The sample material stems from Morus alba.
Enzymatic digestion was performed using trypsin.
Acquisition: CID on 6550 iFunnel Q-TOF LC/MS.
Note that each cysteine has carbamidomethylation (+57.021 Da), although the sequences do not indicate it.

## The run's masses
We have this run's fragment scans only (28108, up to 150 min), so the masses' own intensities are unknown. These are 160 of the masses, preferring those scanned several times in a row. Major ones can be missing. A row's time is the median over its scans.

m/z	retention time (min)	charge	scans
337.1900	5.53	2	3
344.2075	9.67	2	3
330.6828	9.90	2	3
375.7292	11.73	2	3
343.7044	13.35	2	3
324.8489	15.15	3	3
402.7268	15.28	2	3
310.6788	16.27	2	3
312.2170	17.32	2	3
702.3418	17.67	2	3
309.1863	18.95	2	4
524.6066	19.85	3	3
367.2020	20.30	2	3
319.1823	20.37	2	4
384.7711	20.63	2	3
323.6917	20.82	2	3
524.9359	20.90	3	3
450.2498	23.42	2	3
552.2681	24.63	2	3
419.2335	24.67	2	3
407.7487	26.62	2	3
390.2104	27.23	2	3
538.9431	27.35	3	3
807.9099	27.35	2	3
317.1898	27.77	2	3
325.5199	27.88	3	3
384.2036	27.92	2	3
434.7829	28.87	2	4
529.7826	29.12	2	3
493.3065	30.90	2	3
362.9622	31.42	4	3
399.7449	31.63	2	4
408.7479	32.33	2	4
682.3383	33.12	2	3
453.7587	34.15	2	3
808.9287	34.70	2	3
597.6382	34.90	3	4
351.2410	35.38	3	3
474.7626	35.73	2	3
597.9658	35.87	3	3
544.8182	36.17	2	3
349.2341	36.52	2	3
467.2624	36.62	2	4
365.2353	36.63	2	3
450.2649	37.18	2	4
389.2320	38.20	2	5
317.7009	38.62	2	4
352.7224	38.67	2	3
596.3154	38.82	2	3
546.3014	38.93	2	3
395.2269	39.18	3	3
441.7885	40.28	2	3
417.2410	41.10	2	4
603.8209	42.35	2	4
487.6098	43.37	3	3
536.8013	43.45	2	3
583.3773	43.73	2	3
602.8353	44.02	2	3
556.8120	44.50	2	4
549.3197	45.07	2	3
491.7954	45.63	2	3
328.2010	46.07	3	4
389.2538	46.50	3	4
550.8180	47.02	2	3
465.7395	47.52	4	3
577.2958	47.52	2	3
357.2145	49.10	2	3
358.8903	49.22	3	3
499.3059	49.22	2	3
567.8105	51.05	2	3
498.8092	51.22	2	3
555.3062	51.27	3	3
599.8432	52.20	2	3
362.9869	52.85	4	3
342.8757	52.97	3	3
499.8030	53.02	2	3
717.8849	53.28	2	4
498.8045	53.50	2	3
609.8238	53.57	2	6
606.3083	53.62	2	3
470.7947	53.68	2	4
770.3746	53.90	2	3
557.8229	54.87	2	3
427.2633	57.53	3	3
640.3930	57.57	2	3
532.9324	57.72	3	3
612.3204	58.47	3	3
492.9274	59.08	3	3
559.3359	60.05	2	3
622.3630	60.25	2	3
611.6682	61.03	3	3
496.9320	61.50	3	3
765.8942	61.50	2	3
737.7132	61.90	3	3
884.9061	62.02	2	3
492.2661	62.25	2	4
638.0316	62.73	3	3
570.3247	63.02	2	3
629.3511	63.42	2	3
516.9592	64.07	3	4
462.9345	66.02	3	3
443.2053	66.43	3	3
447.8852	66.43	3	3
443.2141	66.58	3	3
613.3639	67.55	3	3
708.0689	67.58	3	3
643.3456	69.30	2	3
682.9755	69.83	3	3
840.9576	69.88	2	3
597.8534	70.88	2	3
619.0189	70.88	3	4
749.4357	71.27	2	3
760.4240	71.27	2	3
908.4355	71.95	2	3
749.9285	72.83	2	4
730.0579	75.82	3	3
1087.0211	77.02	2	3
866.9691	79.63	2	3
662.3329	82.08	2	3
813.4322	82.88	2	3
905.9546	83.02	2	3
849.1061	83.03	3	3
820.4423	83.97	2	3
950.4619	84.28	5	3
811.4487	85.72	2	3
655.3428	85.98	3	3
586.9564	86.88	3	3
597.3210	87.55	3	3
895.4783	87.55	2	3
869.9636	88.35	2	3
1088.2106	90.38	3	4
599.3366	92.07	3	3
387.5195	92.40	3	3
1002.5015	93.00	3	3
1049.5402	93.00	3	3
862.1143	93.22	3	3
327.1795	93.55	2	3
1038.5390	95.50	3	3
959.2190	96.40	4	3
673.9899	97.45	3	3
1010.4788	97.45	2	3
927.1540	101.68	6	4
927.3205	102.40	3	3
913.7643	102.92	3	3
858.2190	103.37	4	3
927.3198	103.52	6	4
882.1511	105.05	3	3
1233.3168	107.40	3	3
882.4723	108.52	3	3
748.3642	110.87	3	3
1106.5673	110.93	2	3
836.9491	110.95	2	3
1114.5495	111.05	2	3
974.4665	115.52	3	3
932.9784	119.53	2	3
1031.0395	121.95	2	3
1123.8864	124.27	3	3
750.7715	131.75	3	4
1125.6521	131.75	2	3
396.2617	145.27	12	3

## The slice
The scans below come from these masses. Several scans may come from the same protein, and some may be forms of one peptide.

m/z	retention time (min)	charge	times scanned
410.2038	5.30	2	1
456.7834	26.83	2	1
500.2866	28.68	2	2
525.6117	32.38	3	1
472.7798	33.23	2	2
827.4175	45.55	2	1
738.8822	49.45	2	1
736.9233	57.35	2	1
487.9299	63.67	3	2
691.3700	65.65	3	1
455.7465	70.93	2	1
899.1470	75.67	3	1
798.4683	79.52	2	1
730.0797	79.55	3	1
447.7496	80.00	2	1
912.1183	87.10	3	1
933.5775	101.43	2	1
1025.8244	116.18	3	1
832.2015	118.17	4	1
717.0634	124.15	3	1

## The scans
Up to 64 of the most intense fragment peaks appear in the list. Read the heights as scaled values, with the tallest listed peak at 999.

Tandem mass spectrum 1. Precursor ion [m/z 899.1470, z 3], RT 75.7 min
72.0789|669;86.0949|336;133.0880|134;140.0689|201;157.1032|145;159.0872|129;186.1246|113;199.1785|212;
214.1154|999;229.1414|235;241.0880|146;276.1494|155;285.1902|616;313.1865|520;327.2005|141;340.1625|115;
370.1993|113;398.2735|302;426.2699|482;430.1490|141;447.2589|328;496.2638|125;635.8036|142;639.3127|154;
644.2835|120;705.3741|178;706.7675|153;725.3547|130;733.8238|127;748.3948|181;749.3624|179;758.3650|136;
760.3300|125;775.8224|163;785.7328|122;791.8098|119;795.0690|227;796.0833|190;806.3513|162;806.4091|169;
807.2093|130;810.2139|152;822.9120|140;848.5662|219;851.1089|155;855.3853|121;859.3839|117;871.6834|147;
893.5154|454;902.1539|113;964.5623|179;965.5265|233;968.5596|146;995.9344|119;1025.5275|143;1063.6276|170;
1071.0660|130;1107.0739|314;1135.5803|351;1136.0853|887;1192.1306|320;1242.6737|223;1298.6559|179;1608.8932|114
Peptide: VGGVIGYDNTLWNGSVVAPPDAPLRK - 0.90
From: Caffeoyl-CoA O-methyltransferase (L484_027504, W9S8U4, Morus notabilis)
Marked peaks:
b_3	214.1154
y_21(2+)+i	1136.0853
immonium V	72.0789
a_4	285.1902
b_4	313.1865
b_5	426.2699
y_8	893.5154
y_21(2+)	1135.5803
immonium L/I	86.0949
y_8(2+)	447.2589
y_22(2+)	1192.1306
y_20(2+)	1107.0739
a_5	398.2735
y_9	964.5623
y_25(2+)	1298.6559
y_10	1063.6276
y_19(2+)	1025.5275
int. GGVI	327.2005
a_3	186.1246

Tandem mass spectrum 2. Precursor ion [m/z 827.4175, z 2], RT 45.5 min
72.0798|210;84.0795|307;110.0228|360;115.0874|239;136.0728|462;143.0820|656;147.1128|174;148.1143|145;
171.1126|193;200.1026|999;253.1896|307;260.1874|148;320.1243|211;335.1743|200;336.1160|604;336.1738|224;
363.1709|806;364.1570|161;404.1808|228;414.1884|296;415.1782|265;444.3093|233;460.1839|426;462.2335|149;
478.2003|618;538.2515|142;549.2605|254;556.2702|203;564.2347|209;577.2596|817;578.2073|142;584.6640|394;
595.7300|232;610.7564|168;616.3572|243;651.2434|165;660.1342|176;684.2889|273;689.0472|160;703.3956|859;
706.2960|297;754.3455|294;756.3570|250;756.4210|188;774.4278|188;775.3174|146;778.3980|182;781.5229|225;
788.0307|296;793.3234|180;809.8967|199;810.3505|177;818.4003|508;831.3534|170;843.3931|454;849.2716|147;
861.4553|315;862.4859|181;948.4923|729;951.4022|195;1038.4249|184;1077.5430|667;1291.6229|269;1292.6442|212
Peptide: no reliable match

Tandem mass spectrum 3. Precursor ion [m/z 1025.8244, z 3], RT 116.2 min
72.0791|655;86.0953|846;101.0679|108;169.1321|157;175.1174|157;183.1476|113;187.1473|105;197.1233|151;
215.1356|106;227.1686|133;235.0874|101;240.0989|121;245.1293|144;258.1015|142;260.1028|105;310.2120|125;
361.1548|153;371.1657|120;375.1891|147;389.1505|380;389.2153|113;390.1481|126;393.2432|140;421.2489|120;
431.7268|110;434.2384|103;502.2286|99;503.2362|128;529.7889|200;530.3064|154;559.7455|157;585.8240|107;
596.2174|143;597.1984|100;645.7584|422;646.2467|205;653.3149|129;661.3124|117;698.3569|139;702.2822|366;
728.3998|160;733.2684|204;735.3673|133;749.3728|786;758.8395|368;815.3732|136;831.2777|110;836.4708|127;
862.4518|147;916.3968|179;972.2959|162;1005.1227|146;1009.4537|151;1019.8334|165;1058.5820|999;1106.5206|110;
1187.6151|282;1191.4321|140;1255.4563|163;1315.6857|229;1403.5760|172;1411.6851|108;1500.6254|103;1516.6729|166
Peptide: TLCEDNDPMDVLIIMQEPVLPGCFLR - 0.90
From: inorganic diphosphatase (L484_008915, W9RSX5, Morus notabilis)
Marked peaks:
y_9	1058.5820
immonium L/I	86.0953
y_6	749.3728
immonium V	72.0791
y_10	1187.6151
y_11	1315.6857
b_6	733.2684
y_9(2+)	529.7889
b_12	1403.5760
b_13	1516.6729
p-H2O(3+)	1019.8334
y_1	175.1174
b_2-H2O	197.1233
y_7	862.4518
y_6(2+)	375.1891
int. IM	245.1293
b_10	1191.4321
int. PVL	310.2120
y_7(2+)	431.7268
b_7-NH3	831.2777
b_2	215.1356
int. MQ	260.1028
a_2	187.1473
int. IMQE	502.2286

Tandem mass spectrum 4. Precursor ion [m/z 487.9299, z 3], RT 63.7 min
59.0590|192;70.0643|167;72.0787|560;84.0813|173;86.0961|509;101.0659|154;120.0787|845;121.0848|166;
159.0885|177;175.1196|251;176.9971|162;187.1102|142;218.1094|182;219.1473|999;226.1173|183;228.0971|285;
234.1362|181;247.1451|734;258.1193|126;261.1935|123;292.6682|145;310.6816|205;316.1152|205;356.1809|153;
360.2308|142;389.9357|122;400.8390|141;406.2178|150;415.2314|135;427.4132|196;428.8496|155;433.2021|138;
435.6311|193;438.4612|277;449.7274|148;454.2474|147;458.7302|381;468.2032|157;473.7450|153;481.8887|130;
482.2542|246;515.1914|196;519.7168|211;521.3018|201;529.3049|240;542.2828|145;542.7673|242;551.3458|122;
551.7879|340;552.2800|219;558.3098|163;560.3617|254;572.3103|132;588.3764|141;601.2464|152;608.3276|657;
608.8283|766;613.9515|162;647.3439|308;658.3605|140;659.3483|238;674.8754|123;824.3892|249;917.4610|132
Peptide: FVLSVAWSPDGKR - 0.90
From: WD repeat-containing protein 61 (L484_027335, W9QJV4, Morus notabilis)
Marked peaks:
a_2	219.1473
immonium F	120.0787
y_11(2+)+i	608.8283
b_2	247.1451
y_11(2+)	608.3276
immonium V	72.0787
immonium L/I	86.0961
y_8(2+)	458.7302
y_10(2+)	551.7879
y_1	175.1196
p-NH3(3+)	482.2542
y_6	659.3483
immonium K-NH3	84.0813
immonium P	70.0643
y_8-H2O(2+)	449.7274
b_3	360.2308
int. SV	187.1102
y_5	572.3103

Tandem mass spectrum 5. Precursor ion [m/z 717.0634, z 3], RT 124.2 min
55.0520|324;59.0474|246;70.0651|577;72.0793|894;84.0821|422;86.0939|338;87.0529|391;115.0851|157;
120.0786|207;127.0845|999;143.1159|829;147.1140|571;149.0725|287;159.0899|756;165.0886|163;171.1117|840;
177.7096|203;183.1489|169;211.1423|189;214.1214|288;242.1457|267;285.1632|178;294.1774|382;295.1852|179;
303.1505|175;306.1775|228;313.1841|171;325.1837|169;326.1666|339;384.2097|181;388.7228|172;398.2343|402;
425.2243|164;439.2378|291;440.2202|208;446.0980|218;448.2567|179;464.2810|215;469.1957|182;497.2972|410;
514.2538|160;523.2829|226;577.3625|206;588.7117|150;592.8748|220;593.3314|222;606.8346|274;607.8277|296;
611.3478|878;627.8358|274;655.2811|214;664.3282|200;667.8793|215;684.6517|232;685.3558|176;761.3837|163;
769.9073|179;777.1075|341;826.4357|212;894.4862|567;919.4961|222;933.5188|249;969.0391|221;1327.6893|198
Peptide: VAAAALNPIDFK(fo)WM(ox)LGLFK - 0.25; else VAAAALNP(ox)IDFK(fo)WMLGLFK - 0.10; else something unlisted - 0.65
From: Quinone oxidoreductase-like protein (L484_020498, W9SPT9, Morus notabilis), if the peptide is right
Marked peaks (top candidate):
immonium V	72.0793
b_7	611.3478
b_2	171.1117
a_2	143.1159
immonium W	159.0899
immonium P	70.0651
y_1	147.1140
b_6	497.2972
y_2	294.1774
int. PID	326.1666
immonium L/I	86.0939
b_3	242.1457
b_7-H2O	593.3314
b_10-NH3	919.4961
y_4	464.2810
immonium F	120.0786
y_5	577.3625
y_12(2+)	769.9073
b_4	313.1841
int. LNP	325.1837
y_12-NH3(2+)	761.3837

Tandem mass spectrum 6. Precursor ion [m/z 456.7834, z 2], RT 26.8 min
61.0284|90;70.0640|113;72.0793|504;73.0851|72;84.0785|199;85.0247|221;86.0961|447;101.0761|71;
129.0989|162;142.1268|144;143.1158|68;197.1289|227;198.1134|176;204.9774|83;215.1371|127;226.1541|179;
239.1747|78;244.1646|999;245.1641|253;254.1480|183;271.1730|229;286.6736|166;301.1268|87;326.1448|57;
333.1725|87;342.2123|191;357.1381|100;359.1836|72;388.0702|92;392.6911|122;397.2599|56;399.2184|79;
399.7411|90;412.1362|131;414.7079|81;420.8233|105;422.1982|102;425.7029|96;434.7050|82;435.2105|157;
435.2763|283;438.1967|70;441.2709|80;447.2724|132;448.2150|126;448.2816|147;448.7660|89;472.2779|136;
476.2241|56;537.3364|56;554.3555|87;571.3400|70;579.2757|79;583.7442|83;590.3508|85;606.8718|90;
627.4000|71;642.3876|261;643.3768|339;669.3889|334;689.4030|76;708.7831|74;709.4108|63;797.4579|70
Peptide: VK(carb)AVIDPK - 0.60; else (carb)-VKAVIDPK - 0.30; else something unlisted - 0.10
From: Quinone oxidoreductase-like protein (L484_020498, W9SPT9, Morus notabilis)
Marked peaks (top candidate):
y_2	244.1646
immonium V	72.0793
immonium L/I	86.0961
b_6	669.3889
y_6	642.3876
b_2	271.1730
b_3	342.2123
b_2-NH3	254.1480
y_2-H2O	226.1541
y_4	472.2779
immonium P	70.0640
b_5	554.3555
int. AVID	399.2184
y_3	359.1836
y_5	571.3400
b_5-NH3	537.3364

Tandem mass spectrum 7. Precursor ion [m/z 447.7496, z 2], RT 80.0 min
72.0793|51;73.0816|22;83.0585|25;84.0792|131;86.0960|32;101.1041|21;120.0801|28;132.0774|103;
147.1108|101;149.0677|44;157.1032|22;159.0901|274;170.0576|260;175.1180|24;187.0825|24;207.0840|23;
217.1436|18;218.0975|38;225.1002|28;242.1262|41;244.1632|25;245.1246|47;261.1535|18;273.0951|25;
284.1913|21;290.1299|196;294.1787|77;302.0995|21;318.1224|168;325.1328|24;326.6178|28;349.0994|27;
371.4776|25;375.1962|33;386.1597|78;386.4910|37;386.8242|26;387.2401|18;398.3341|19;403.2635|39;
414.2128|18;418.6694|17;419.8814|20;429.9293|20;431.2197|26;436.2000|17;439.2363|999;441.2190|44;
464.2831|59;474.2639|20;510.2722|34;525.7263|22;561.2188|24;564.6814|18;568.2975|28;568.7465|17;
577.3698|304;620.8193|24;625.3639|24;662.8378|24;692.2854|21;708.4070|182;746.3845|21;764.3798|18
Peptide: WMLGLFK - 0.95
From: Quinone oxidoreductase-like protein (L484_020498, W9SPT9, Morus notabilis)
Marked peaks:
p-NH3(2+)	439.2363
y_5	577.3698
immonium W	159.0901
a_2	290.1299
y_6	708.4070
b_2	318.1224
immonium K-NH3	84.0792
y_1	147.1108
y_2	294.1787
y_4	464.2831
immonium L/I	86.0960
immonium F	120.0801
b_3	431.2197

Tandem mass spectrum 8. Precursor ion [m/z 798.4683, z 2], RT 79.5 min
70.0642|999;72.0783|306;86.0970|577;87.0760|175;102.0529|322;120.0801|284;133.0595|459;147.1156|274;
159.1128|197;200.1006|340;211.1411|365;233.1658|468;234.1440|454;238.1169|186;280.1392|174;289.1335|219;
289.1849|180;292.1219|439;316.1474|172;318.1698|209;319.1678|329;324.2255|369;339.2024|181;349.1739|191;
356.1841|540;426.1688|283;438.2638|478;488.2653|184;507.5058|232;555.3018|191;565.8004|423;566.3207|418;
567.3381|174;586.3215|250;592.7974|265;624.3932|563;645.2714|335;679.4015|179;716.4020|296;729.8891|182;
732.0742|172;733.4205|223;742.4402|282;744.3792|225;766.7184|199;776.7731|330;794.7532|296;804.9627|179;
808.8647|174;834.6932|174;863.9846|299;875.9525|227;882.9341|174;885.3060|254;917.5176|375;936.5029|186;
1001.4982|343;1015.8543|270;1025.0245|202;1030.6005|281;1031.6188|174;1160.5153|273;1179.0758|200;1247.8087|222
Peptide: LPLNQIAVVSVIDSK - 0.99
From: Ribosome-recycling factor, chloroplastic (L484_017878, W9SAR3, Morus notabilis)
Marked peaks:
immonium P	70.0642
immonium L/I	86.0970
b_4	438.2638
y_2	234.1440
b_5	566.3207
y_9	917.5176
b_3	324.2255
b_2	211.1411
immonium V	72.0783
y_10	1030.6005
y_1	147.1156
b_7-NH3	733.4205
y_3	349.1739
b_6	679.4015
int. IDS	316.1474

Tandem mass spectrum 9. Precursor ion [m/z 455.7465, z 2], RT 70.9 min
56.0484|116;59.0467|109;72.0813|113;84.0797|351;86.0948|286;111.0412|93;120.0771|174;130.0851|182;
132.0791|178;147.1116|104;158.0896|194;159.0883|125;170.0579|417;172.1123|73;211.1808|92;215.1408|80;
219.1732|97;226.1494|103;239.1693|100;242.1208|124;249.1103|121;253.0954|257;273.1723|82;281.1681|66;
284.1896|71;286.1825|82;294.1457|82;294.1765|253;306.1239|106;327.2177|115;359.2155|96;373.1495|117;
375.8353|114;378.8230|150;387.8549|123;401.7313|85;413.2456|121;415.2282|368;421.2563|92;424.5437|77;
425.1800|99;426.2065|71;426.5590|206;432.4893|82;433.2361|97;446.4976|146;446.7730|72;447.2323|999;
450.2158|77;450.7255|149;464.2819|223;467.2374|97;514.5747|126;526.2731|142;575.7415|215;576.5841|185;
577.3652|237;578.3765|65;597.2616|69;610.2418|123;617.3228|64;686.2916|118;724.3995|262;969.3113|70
Compared with scan 7, this peptide measures about 15.99 Da heavier. The peaks in common include scan 7's y_1, y_2, y_4 and y_5. Moved by the same mass: that scan's y_6 to 724.3995.
Peptide: WM(ox)LGLFK - 0.99
From: Quinone oxidoreductase-like protein (L484_020498, W9SPT9, Morus notabilis)
Marked peaks:
p-NH3(2+)	447.2323
immonium K-NH3	84.0797
immonium L/I	86.0948
y_6	724.3995
y_2	294.1765
y_5	577.3652
y_4	464.2819
y_1-NH3	130.0851
immonium W	159.0883
a_2	306.1239
y_1	147.1116

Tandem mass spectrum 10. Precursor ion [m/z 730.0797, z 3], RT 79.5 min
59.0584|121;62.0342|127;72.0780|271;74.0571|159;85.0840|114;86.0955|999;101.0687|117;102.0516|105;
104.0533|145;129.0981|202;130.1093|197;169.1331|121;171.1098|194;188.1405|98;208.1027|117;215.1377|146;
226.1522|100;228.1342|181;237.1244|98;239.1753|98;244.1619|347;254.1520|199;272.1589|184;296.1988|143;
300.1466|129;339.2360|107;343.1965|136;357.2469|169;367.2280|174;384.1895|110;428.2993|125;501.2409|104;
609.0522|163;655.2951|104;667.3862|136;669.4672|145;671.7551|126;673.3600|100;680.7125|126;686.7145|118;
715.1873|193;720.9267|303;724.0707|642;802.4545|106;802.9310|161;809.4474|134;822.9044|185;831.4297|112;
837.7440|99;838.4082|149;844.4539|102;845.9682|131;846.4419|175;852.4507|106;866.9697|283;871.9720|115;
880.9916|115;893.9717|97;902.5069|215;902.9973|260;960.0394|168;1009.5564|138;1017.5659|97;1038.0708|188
Peptide: IGTLAEYTAAEEK(carb)VLALKPK - 0.70; else something unlisted - 0.30
From: a variant or close relative of Quinone oxidoreductase-like protein (L484_020498, W9SPT9, Morus notabilis), if the peptide is right
Marked peaks:
immonium L/I	86.0955
p-H2O(3+)	724.0707
y_2	244.1619
y_13(2+)	720.9267
y_15(2+)	866.9697
immonium V	72.0780
y_16(2+)	902.5069
b_3-H2O	254.1520
b_2	171.1098
y_19(2+)	1038.0708
b_3	272.1589
b_4-H2O	367.2280
int. TL	215.1377
y_6	669.4672
y_18(2+)	1009.5564
int. GTLA	343.1965
b_8-H2O	831.4297
int. LKP	339.2360
b_16(2+)	852.4507
y_14(2+)	802.4545
y_2-H2O	226.1522
y_16-NH3(2+)	893.9717

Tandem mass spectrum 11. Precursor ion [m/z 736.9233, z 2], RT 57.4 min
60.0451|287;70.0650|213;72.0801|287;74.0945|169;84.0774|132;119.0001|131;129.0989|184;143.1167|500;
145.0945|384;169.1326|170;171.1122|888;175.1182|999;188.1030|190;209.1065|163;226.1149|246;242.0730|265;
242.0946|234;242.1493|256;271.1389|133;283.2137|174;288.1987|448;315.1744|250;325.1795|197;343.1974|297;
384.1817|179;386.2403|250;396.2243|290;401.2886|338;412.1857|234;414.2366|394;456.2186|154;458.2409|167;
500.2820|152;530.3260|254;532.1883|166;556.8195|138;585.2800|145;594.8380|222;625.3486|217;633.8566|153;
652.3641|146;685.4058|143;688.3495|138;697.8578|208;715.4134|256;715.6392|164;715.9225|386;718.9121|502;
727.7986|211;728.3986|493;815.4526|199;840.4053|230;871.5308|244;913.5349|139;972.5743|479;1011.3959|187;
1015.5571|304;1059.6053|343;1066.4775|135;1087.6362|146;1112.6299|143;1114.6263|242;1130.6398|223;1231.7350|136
Peptide: VAATASTGK(carb)LELLR - 0.90
From: Quinone oxidoreductase-like protein (L484_020498, W9SPT9, Morus notabilis)
Marked peaks:
y_1	175.1182
b_2	171.1122
a_2	143.1167
p-NH3(2+)	728.3986
y_8	972.5743
y_2	288.1987
b_5	414.2366
y_9	1059.6053
y_3	401.2886
b_4	343.1974
b_5-H2O	396.2243
immonium V	72.0801
immonium S	60.0451
b_3	242.1493
y_4	530.3260
a_5	386.2403
y_7	871.5308
y_10	1130.6398
b_4-H2O	325.1795
y_10-H2O	1112.6299
y_10-H2O(2+)	556.8195

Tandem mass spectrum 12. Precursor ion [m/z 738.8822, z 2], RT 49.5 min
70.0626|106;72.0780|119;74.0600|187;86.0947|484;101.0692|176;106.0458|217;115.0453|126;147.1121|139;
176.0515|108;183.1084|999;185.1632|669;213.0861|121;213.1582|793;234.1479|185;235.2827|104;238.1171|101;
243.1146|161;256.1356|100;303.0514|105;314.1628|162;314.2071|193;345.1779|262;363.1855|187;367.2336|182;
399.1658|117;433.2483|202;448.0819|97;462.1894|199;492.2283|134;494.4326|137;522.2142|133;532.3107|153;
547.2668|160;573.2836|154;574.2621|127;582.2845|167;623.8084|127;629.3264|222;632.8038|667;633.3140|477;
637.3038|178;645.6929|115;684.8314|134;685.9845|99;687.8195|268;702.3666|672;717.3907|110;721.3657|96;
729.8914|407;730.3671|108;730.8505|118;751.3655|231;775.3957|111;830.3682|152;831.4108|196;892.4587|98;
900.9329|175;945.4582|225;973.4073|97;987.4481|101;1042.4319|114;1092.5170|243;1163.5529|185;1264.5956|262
Peptide: LVTAFNEPIEESK - 0.99
From: Uncharacterized protein (L484_022663, W9QXW2, Morus notabilis)
Marked peaks:
b_2	213.1582
y_6	702.3666
a_2	185.1632
y_11(2+)	632.8038
immonium L/I	86.0947
y_11	1264.5956
y_3-H2O	345.1779
y_9	1092.5170
y_8	945.4582
b_6-NH3	629.3264
y_7	831.4108
b_3	314.2071
y_3	363.1855
immonium T	74.0600
y_10	1163.5529
y_2	234.1479
b_4-H2O	367.2336
y_10(2+)	582.2845
y_10-H2O(2+)	573.2836
b_5	532.3107
y_1	147.1121
y_4	492.2283
b_7	775.3957
p-NH3(2+)	730.3671
immonium P	70.0626

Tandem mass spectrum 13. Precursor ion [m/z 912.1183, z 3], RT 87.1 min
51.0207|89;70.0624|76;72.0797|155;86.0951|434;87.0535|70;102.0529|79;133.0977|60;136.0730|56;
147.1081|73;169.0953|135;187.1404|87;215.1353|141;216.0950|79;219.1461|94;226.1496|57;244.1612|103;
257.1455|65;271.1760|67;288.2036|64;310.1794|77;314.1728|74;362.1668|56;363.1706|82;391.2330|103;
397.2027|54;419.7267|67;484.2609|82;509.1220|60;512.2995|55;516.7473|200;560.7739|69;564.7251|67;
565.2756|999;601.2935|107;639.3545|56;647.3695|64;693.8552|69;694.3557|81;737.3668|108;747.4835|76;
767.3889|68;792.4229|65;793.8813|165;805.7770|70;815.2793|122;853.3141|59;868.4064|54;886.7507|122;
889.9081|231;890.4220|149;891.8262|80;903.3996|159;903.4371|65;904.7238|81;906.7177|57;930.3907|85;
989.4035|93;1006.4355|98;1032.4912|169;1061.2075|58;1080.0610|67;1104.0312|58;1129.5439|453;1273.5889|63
Peptide: VFDVDTNNTIATLEAPPSEVWQMR as its M+1 isotope - 0.60; else something unlisted - 0.40
From: WD repeat-containing protein 61 (L484_027335, W9QJV4, Morus notabilis), if the peptide is right
Marked peaks:
y_9(2+)	565.2756
y_9	1129.5439
immonium L/I	86.0951
y_8(2+)	516.7473
y_8	1032.4912
immonium V	72.0797
b_9	1006.4355
a_2	219.1461
immonium N	87.0535
b_12-H2O	1273.5889
b_3	362.1668

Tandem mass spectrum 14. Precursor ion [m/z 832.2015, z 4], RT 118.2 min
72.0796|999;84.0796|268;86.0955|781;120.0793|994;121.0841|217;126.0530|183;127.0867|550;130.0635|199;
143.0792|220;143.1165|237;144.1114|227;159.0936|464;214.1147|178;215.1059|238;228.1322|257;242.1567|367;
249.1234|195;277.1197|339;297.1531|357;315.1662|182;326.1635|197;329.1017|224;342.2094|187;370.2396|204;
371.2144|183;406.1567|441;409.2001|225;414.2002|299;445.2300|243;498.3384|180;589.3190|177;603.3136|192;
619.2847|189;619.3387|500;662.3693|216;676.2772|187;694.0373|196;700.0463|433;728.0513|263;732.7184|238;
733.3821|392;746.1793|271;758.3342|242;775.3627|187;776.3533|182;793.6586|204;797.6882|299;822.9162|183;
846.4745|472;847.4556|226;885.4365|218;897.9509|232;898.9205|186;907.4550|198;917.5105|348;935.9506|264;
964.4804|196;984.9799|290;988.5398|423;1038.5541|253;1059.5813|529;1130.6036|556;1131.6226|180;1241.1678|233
Peptide: FEENVGVPDLKEDQVLIK(carb)VAAAALNPIDFK - 0.30; else FEENVGVPDLK(carb)EDQVLIKVAAAALNPIDFK - 0.05; else something unlisted - 0.65
From: Quinone oxidoreductase-like protein (L484_020498, W9SPT9, Morus notabilis), if the peptide is right
Marked peaks (top candidate):
immonium V	72.0796
immonium F	120.0793
immonium L/I	86.0955
y_11	1130.6036
y_10	1059.5813
y_5	619.3387
y_7	846.4745
b_3	406.1567
y_19(3+)	700.0463
y_9	988.5398
y_6	733.3821
y_8	917.5105
b_2	277.1197
immonium K-NH3	84.0796
int. QV	228.1322
b_7-NH3	758.3342
b_19(3+)	732.7184
b_16-H2O(2+)	897.9509
y_3	409.2001
int. AA	143.0792
immonium F+i	121.0841
a_2	249.1234
b_6	676.2772
int. K(carb)VA	342.2094
b_7	775.3627

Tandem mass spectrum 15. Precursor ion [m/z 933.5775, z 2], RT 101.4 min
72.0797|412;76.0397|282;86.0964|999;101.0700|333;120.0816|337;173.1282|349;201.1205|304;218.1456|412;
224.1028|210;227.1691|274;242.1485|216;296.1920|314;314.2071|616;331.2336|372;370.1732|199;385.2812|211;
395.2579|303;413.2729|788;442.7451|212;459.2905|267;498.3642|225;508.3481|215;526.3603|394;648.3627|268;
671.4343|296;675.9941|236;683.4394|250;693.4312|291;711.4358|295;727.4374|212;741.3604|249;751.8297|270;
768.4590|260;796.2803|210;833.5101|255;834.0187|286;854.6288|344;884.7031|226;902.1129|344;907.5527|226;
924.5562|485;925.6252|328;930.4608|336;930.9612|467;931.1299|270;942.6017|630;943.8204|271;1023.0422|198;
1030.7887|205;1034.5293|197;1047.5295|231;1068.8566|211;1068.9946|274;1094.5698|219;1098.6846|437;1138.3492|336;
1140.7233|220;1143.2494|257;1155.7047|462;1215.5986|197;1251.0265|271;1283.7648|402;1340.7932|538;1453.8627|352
Peptide: SILVLGGAGGVGTLVIQLAK - 0.99
From: Quinone oxidoreductase-like protein (L484_020498, W9SPT9, Morus notabilis)
Marked peaks:
immonium L/I	86.0964
b_4	413.2729
y_9	942.6017
b_3	314.2071
y_15	1340.7932
b_11	924.5562
y_12	1155.7047
y_11	1098.6846
y_2	218.1456
immonium V	72.0797
y_14	1283.7648
b_5	526.3603
y_3	331.2336
y_16	1453.8627
a_2	173.1282
immonium Q	101.0700
b_3-H2O	296.1920
b_2	201.1205
b_4-H2O	395.2579
y_6	671.4343
b_8	711.4358
b_8-H2O	693.4312
y_18(2+)+i	834.0187
y_4	459.2905
b_9	768.4590
y_18(2+)	833.5101
a_8	683.4394
a_5	498.3642
int. IQ	242.1485
b_5-H2O	508.3481
y_16(2+)	727.4374
a_4	385.2812

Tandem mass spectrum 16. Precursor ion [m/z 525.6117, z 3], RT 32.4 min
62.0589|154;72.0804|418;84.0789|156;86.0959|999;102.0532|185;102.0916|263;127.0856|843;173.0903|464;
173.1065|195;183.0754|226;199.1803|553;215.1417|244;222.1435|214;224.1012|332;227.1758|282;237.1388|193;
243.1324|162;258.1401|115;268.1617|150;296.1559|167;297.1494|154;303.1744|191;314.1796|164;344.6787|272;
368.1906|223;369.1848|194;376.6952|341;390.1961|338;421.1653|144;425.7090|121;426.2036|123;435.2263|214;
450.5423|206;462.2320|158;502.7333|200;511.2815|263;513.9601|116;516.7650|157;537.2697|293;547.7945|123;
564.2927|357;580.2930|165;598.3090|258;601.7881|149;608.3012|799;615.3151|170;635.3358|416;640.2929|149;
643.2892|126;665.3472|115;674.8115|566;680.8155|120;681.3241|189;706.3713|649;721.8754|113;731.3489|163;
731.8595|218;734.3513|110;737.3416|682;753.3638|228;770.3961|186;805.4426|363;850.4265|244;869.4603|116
Peptide: HVFGASK(carb)VAATASTGK - 0.40; else something unlisted - 0.60
From: Quinone oxidoreductase-like protein (L484_020498, W9SPT9, Morus notabilis), if the peptide is right
Marked peaks:
y_8	706.3713
immonium V	72.0804
y_7	635.3358
y_9	805.4426
y_6	564.2927
b_7-H2O(2+)	376.6952
y_8-H2O(2+)	344.6787
b_7-NH3	753.3638
b_2	237.1388
b_7	770.3961
b_11-H2O(2+)	547.7945
b_8	869.4603

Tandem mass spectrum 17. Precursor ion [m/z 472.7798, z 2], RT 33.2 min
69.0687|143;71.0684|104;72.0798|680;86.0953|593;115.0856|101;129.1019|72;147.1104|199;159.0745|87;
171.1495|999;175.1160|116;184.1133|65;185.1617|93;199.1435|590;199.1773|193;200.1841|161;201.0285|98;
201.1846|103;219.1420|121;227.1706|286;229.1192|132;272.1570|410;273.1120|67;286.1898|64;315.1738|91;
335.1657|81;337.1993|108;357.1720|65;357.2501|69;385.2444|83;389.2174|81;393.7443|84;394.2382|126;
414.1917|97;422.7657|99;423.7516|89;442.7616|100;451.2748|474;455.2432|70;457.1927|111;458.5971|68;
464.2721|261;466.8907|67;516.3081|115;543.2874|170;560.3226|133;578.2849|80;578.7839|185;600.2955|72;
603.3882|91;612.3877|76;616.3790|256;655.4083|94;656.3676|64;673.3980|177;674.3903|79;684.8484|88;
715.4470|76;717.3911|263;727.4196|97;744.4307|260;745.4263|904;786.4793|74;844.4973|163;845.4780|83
Peptide: TGLIK(carb)VDR - 0.85; else something unlisted - 0.15
From: inorganic diphosphatase (L484_008915, W9RSX5, Morus notabilis)
Marked peaks:
immonium V	72.0798
immonium L/I	86.0953
b_3	272.1570
p-NH3(2+)	464.2721
y_5	673.3980
y_4-NH3	543.2874
y_4	560.3226
y_1	175.1160
y_5(2+)	337.1993
b_6	655.4083
b_2	159.0745
y_6(2+)	393.7443
b_4	385.2444
y_3	389.2174
y_6	786.4793
a_4	357.2501
y_5-NH3	656.3676

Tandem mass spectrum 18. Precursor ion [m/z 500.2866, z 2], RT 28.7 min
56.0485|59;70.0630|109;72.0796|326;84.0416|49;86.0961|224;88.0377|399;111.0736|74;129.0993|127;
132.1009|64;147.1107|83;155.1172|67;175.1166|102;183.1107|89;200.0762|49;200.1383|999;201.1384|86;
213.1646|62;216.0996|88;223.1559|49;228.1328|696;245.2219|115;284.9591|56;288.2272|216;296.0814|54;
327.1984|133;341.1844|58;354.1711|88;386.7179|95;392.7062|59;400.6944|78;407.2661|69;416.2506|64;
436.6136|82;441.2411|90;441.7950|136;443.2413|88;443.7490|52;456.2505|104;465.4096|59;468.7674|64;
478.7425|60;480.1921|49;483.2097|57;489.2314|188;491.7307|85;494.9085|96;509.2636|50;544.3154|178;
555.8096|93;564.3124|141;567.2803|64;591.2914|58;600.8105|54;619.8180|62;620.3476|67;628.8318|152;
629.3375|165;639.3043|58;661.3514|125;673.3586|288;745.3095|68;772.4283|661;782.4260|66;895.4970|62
Peptide: NIVEQAAVR - 0.90
From: 40S ribosomal protein S26 (L484_010677, W9RZT7, Morus notabilis)
Marked peaks:
a_2	200.1383
b_2	228.1328
y_7	772.4283
immonium V	72.0796
y_6	673.3586
immonium L/I	86.0961
y_5	544.3154
b_3	327.1984
b_4	456.2505
y_1	175.1166
y_7(2+)	386.7179
b_5-NH3	567.2803
y_4	416.2506

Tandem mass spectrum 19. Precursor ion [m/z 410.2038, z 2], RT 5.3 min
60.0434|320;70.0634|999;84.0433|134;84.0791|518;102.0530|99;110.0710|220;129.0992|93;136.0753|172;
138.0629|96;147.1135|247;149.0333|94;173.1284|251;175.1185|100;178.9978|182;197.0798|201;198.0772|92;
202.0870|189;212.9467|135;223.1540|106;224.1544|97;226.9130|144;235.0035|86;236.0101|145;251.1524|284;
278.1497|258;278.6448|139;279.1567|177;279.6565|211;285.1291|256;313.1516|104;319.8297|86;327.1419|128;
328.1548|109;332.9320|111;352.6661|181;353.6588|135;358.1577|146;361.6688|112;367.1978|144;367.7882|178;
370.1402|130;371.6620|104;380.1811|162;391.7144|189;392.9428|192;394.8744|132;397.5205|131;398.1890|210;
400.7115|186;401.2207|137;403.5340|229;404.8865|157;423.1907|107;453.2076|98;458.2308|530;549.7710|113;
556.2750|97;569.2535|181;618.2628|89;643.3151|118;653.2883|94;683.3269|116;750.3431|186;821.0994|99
Peptide: HISDYGK - 0.45; else something unlisted - 0.55
From: Pre-mRNA-processing factor 19 (L484_005710, W9QQ07, Morus notabilis), if the peptide is right
Marked peaks:
immonium S	60.0434
b_2	251.1524
y_5(2+)	285.1291
y_1	147.1135
immonium H	110.0710
y_5	569.2535
immonium Y	136.0753
y_3	367.1978
a_2	223.1540
b_4	453.2076

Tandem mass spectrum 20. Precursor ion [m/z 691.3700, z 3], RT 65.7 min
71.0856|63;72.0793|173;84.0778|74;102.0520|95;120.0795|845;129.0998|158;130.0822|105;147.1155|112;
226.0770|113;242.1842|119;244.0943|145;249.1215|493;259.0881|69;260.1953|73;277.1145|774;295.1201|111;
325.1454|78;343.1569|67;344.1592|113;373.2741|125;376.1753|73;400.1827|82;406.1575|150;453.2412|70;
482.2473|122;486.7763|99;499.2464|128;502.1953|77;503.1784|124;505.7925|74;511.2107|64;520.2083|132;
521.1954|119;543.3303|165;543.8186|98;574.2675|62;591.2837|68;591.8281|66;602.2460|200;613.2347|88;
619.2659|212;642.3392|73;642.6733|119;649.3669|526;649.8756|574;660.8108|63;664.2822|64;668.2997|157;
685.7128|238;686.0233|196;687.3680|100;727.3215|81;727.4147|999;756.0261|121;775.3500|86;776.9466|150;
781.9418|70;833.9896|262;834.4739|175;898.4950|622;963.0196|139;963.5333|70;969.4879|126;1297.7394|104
Peptide: FEENVGVPDLKEDQVLIK - 0.99
From: Quinone oxidoreductase-like protein (L484_020498, W9SPT9, Morus notabilis)
Marked peaks:
y_13(2+)	727.4147
immonium F	120.0795
b_2	277.1145
y_16(2+)	898.4950
y_11(2+)	649.3669
a_2	249.1215
b_5	619.2659
b_5-NH3	602.2460
immonium V	72.0793
y_9(2+)	543.3303
y_1-H2O	129.0998
b_3	406.1575
y_14(2+)	776.9466
y_17(2+)	963.0196
b_4	520.2083
y_3	373.2741
b_4-NH3	503.1784
y_2-H2O	242.1842
y_17(3+)+i	642.6733
y_1	147.1155
y_11	1297.7394
b_7	775.3500
int. ENVG	400.1827
b_4-H2O	502.1953
y_17(3+)	642.3392
y_2	260.1953
int. ENV	343.1569
y_10-H2O(2+)	591.8281

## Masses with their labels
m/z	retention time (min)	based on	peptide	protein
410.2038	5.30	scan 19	HISDYGK (only a guess)	Pre-mRNA-processing factor 19 (W9QQ07), if the peptide is right
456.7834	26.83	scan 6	VK(carb)AVIDPK (site uncertain)	Quinone oxidoreductase-like protein (W9SPT9)
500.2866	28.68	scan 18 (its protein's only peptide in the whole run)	NIVEQAAVR	40S ribosomal protein S26 (W9RZT7) (rests on one peptide)
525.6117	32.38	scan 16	HVFGASK(carb)VAATASTGK (only a guess)	Quinone oxidoreductase-like protein (W9SPT9), if the peptide is right
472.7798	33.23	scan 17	TGLIK(carb)VDR	inorganic diphosphatase (W9RSX5)
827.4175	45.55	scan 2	unlabelled	-
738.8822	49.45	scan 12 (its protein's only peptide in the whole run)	LVTAFNEPIEESK	Uncharacterized protein (W9QXW2) (rests on one peptide)
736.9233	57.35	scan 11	VAATASTGK(carb)LELLR	Quinone oxidoreductase-like protein (W9SPT9)
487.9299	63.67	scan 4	FVLSVAWSPDGKR	WD repeat-containing protein 61 (W9QJV4)
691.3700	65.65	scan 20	FEENVGVPDLKEDQVLIK	Quinone oxidoreductase-like protein (W9SPT9)
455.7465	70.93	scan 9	WM(ox)LGLFK	Quinone oxidoreductase-like protein (W9SPT9)
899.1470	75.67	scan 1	VGGVIGYDNTLWNGSVVAPPDAPLRK	Caffeoyl-CoA O-methyltransferase (W9S8U4)
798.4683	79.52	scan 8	LPLNQIAVVSVIDSK	Ribosome-recycling factor, chloroplastic (W9SAR3)
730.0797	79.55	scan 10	IGTLAEYTAAEEK(carb)VLALKPK (uncertain)	a variant or close relative of Quinone oxidoreductase-like protein (W9SPT9), if the peptide is right
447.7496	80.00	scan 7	WMLGLFK	Quinone oxidoreductase-like protein (W9SPT9)
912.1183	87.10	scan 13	VFDVDTNNTIATLEAPPSEVWQMR as its M+1 isotope (uncertain)	WD repeat-containing protein 61 (W9QJV4), if the peptide is right
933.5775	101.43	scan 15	SILVLGGAGGVGTLVIQLAK	Quinone oxidoreductase-like protein (W9SPT9)
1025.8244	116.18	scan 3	TLCEDNDPMDVLIIMQEPVLPGCFLR	inorganic diphosphatase (W9RSX5)
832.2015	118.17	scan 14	FEENVGVPDLKEDQVLIK(carb)VAAAALNPIDFK (only a guess)	Quinone oxidoreductase-like protein (W9SPT9), if the peptide is right
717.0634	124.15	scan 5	VAAAALNPIDFK(fo)WM(ox)LGLFK (only a guess)	Quinone oxidoreductase-like protein (W9SPT9), if the peptide is right

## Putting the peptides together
- Scans 3 and 17: 2 peptides of inorganic diphosphatase (L484_008915, W9RSX5, Morus notabilis). These scans cover residues 129-136 and 154-179 of its 272 residues.
- Scans 6, 7, 9, 11, 15 and 20: 5 peptides of Quinone oxidoreductase-like protein (L484_020498, W9SPT9, Morus notabilis). These scans cover residues 25-42, 55-61, 159-178, 186-199 and 281-288 of its 318 residues. Scans 5, 10, 14 and 16 may belong here too.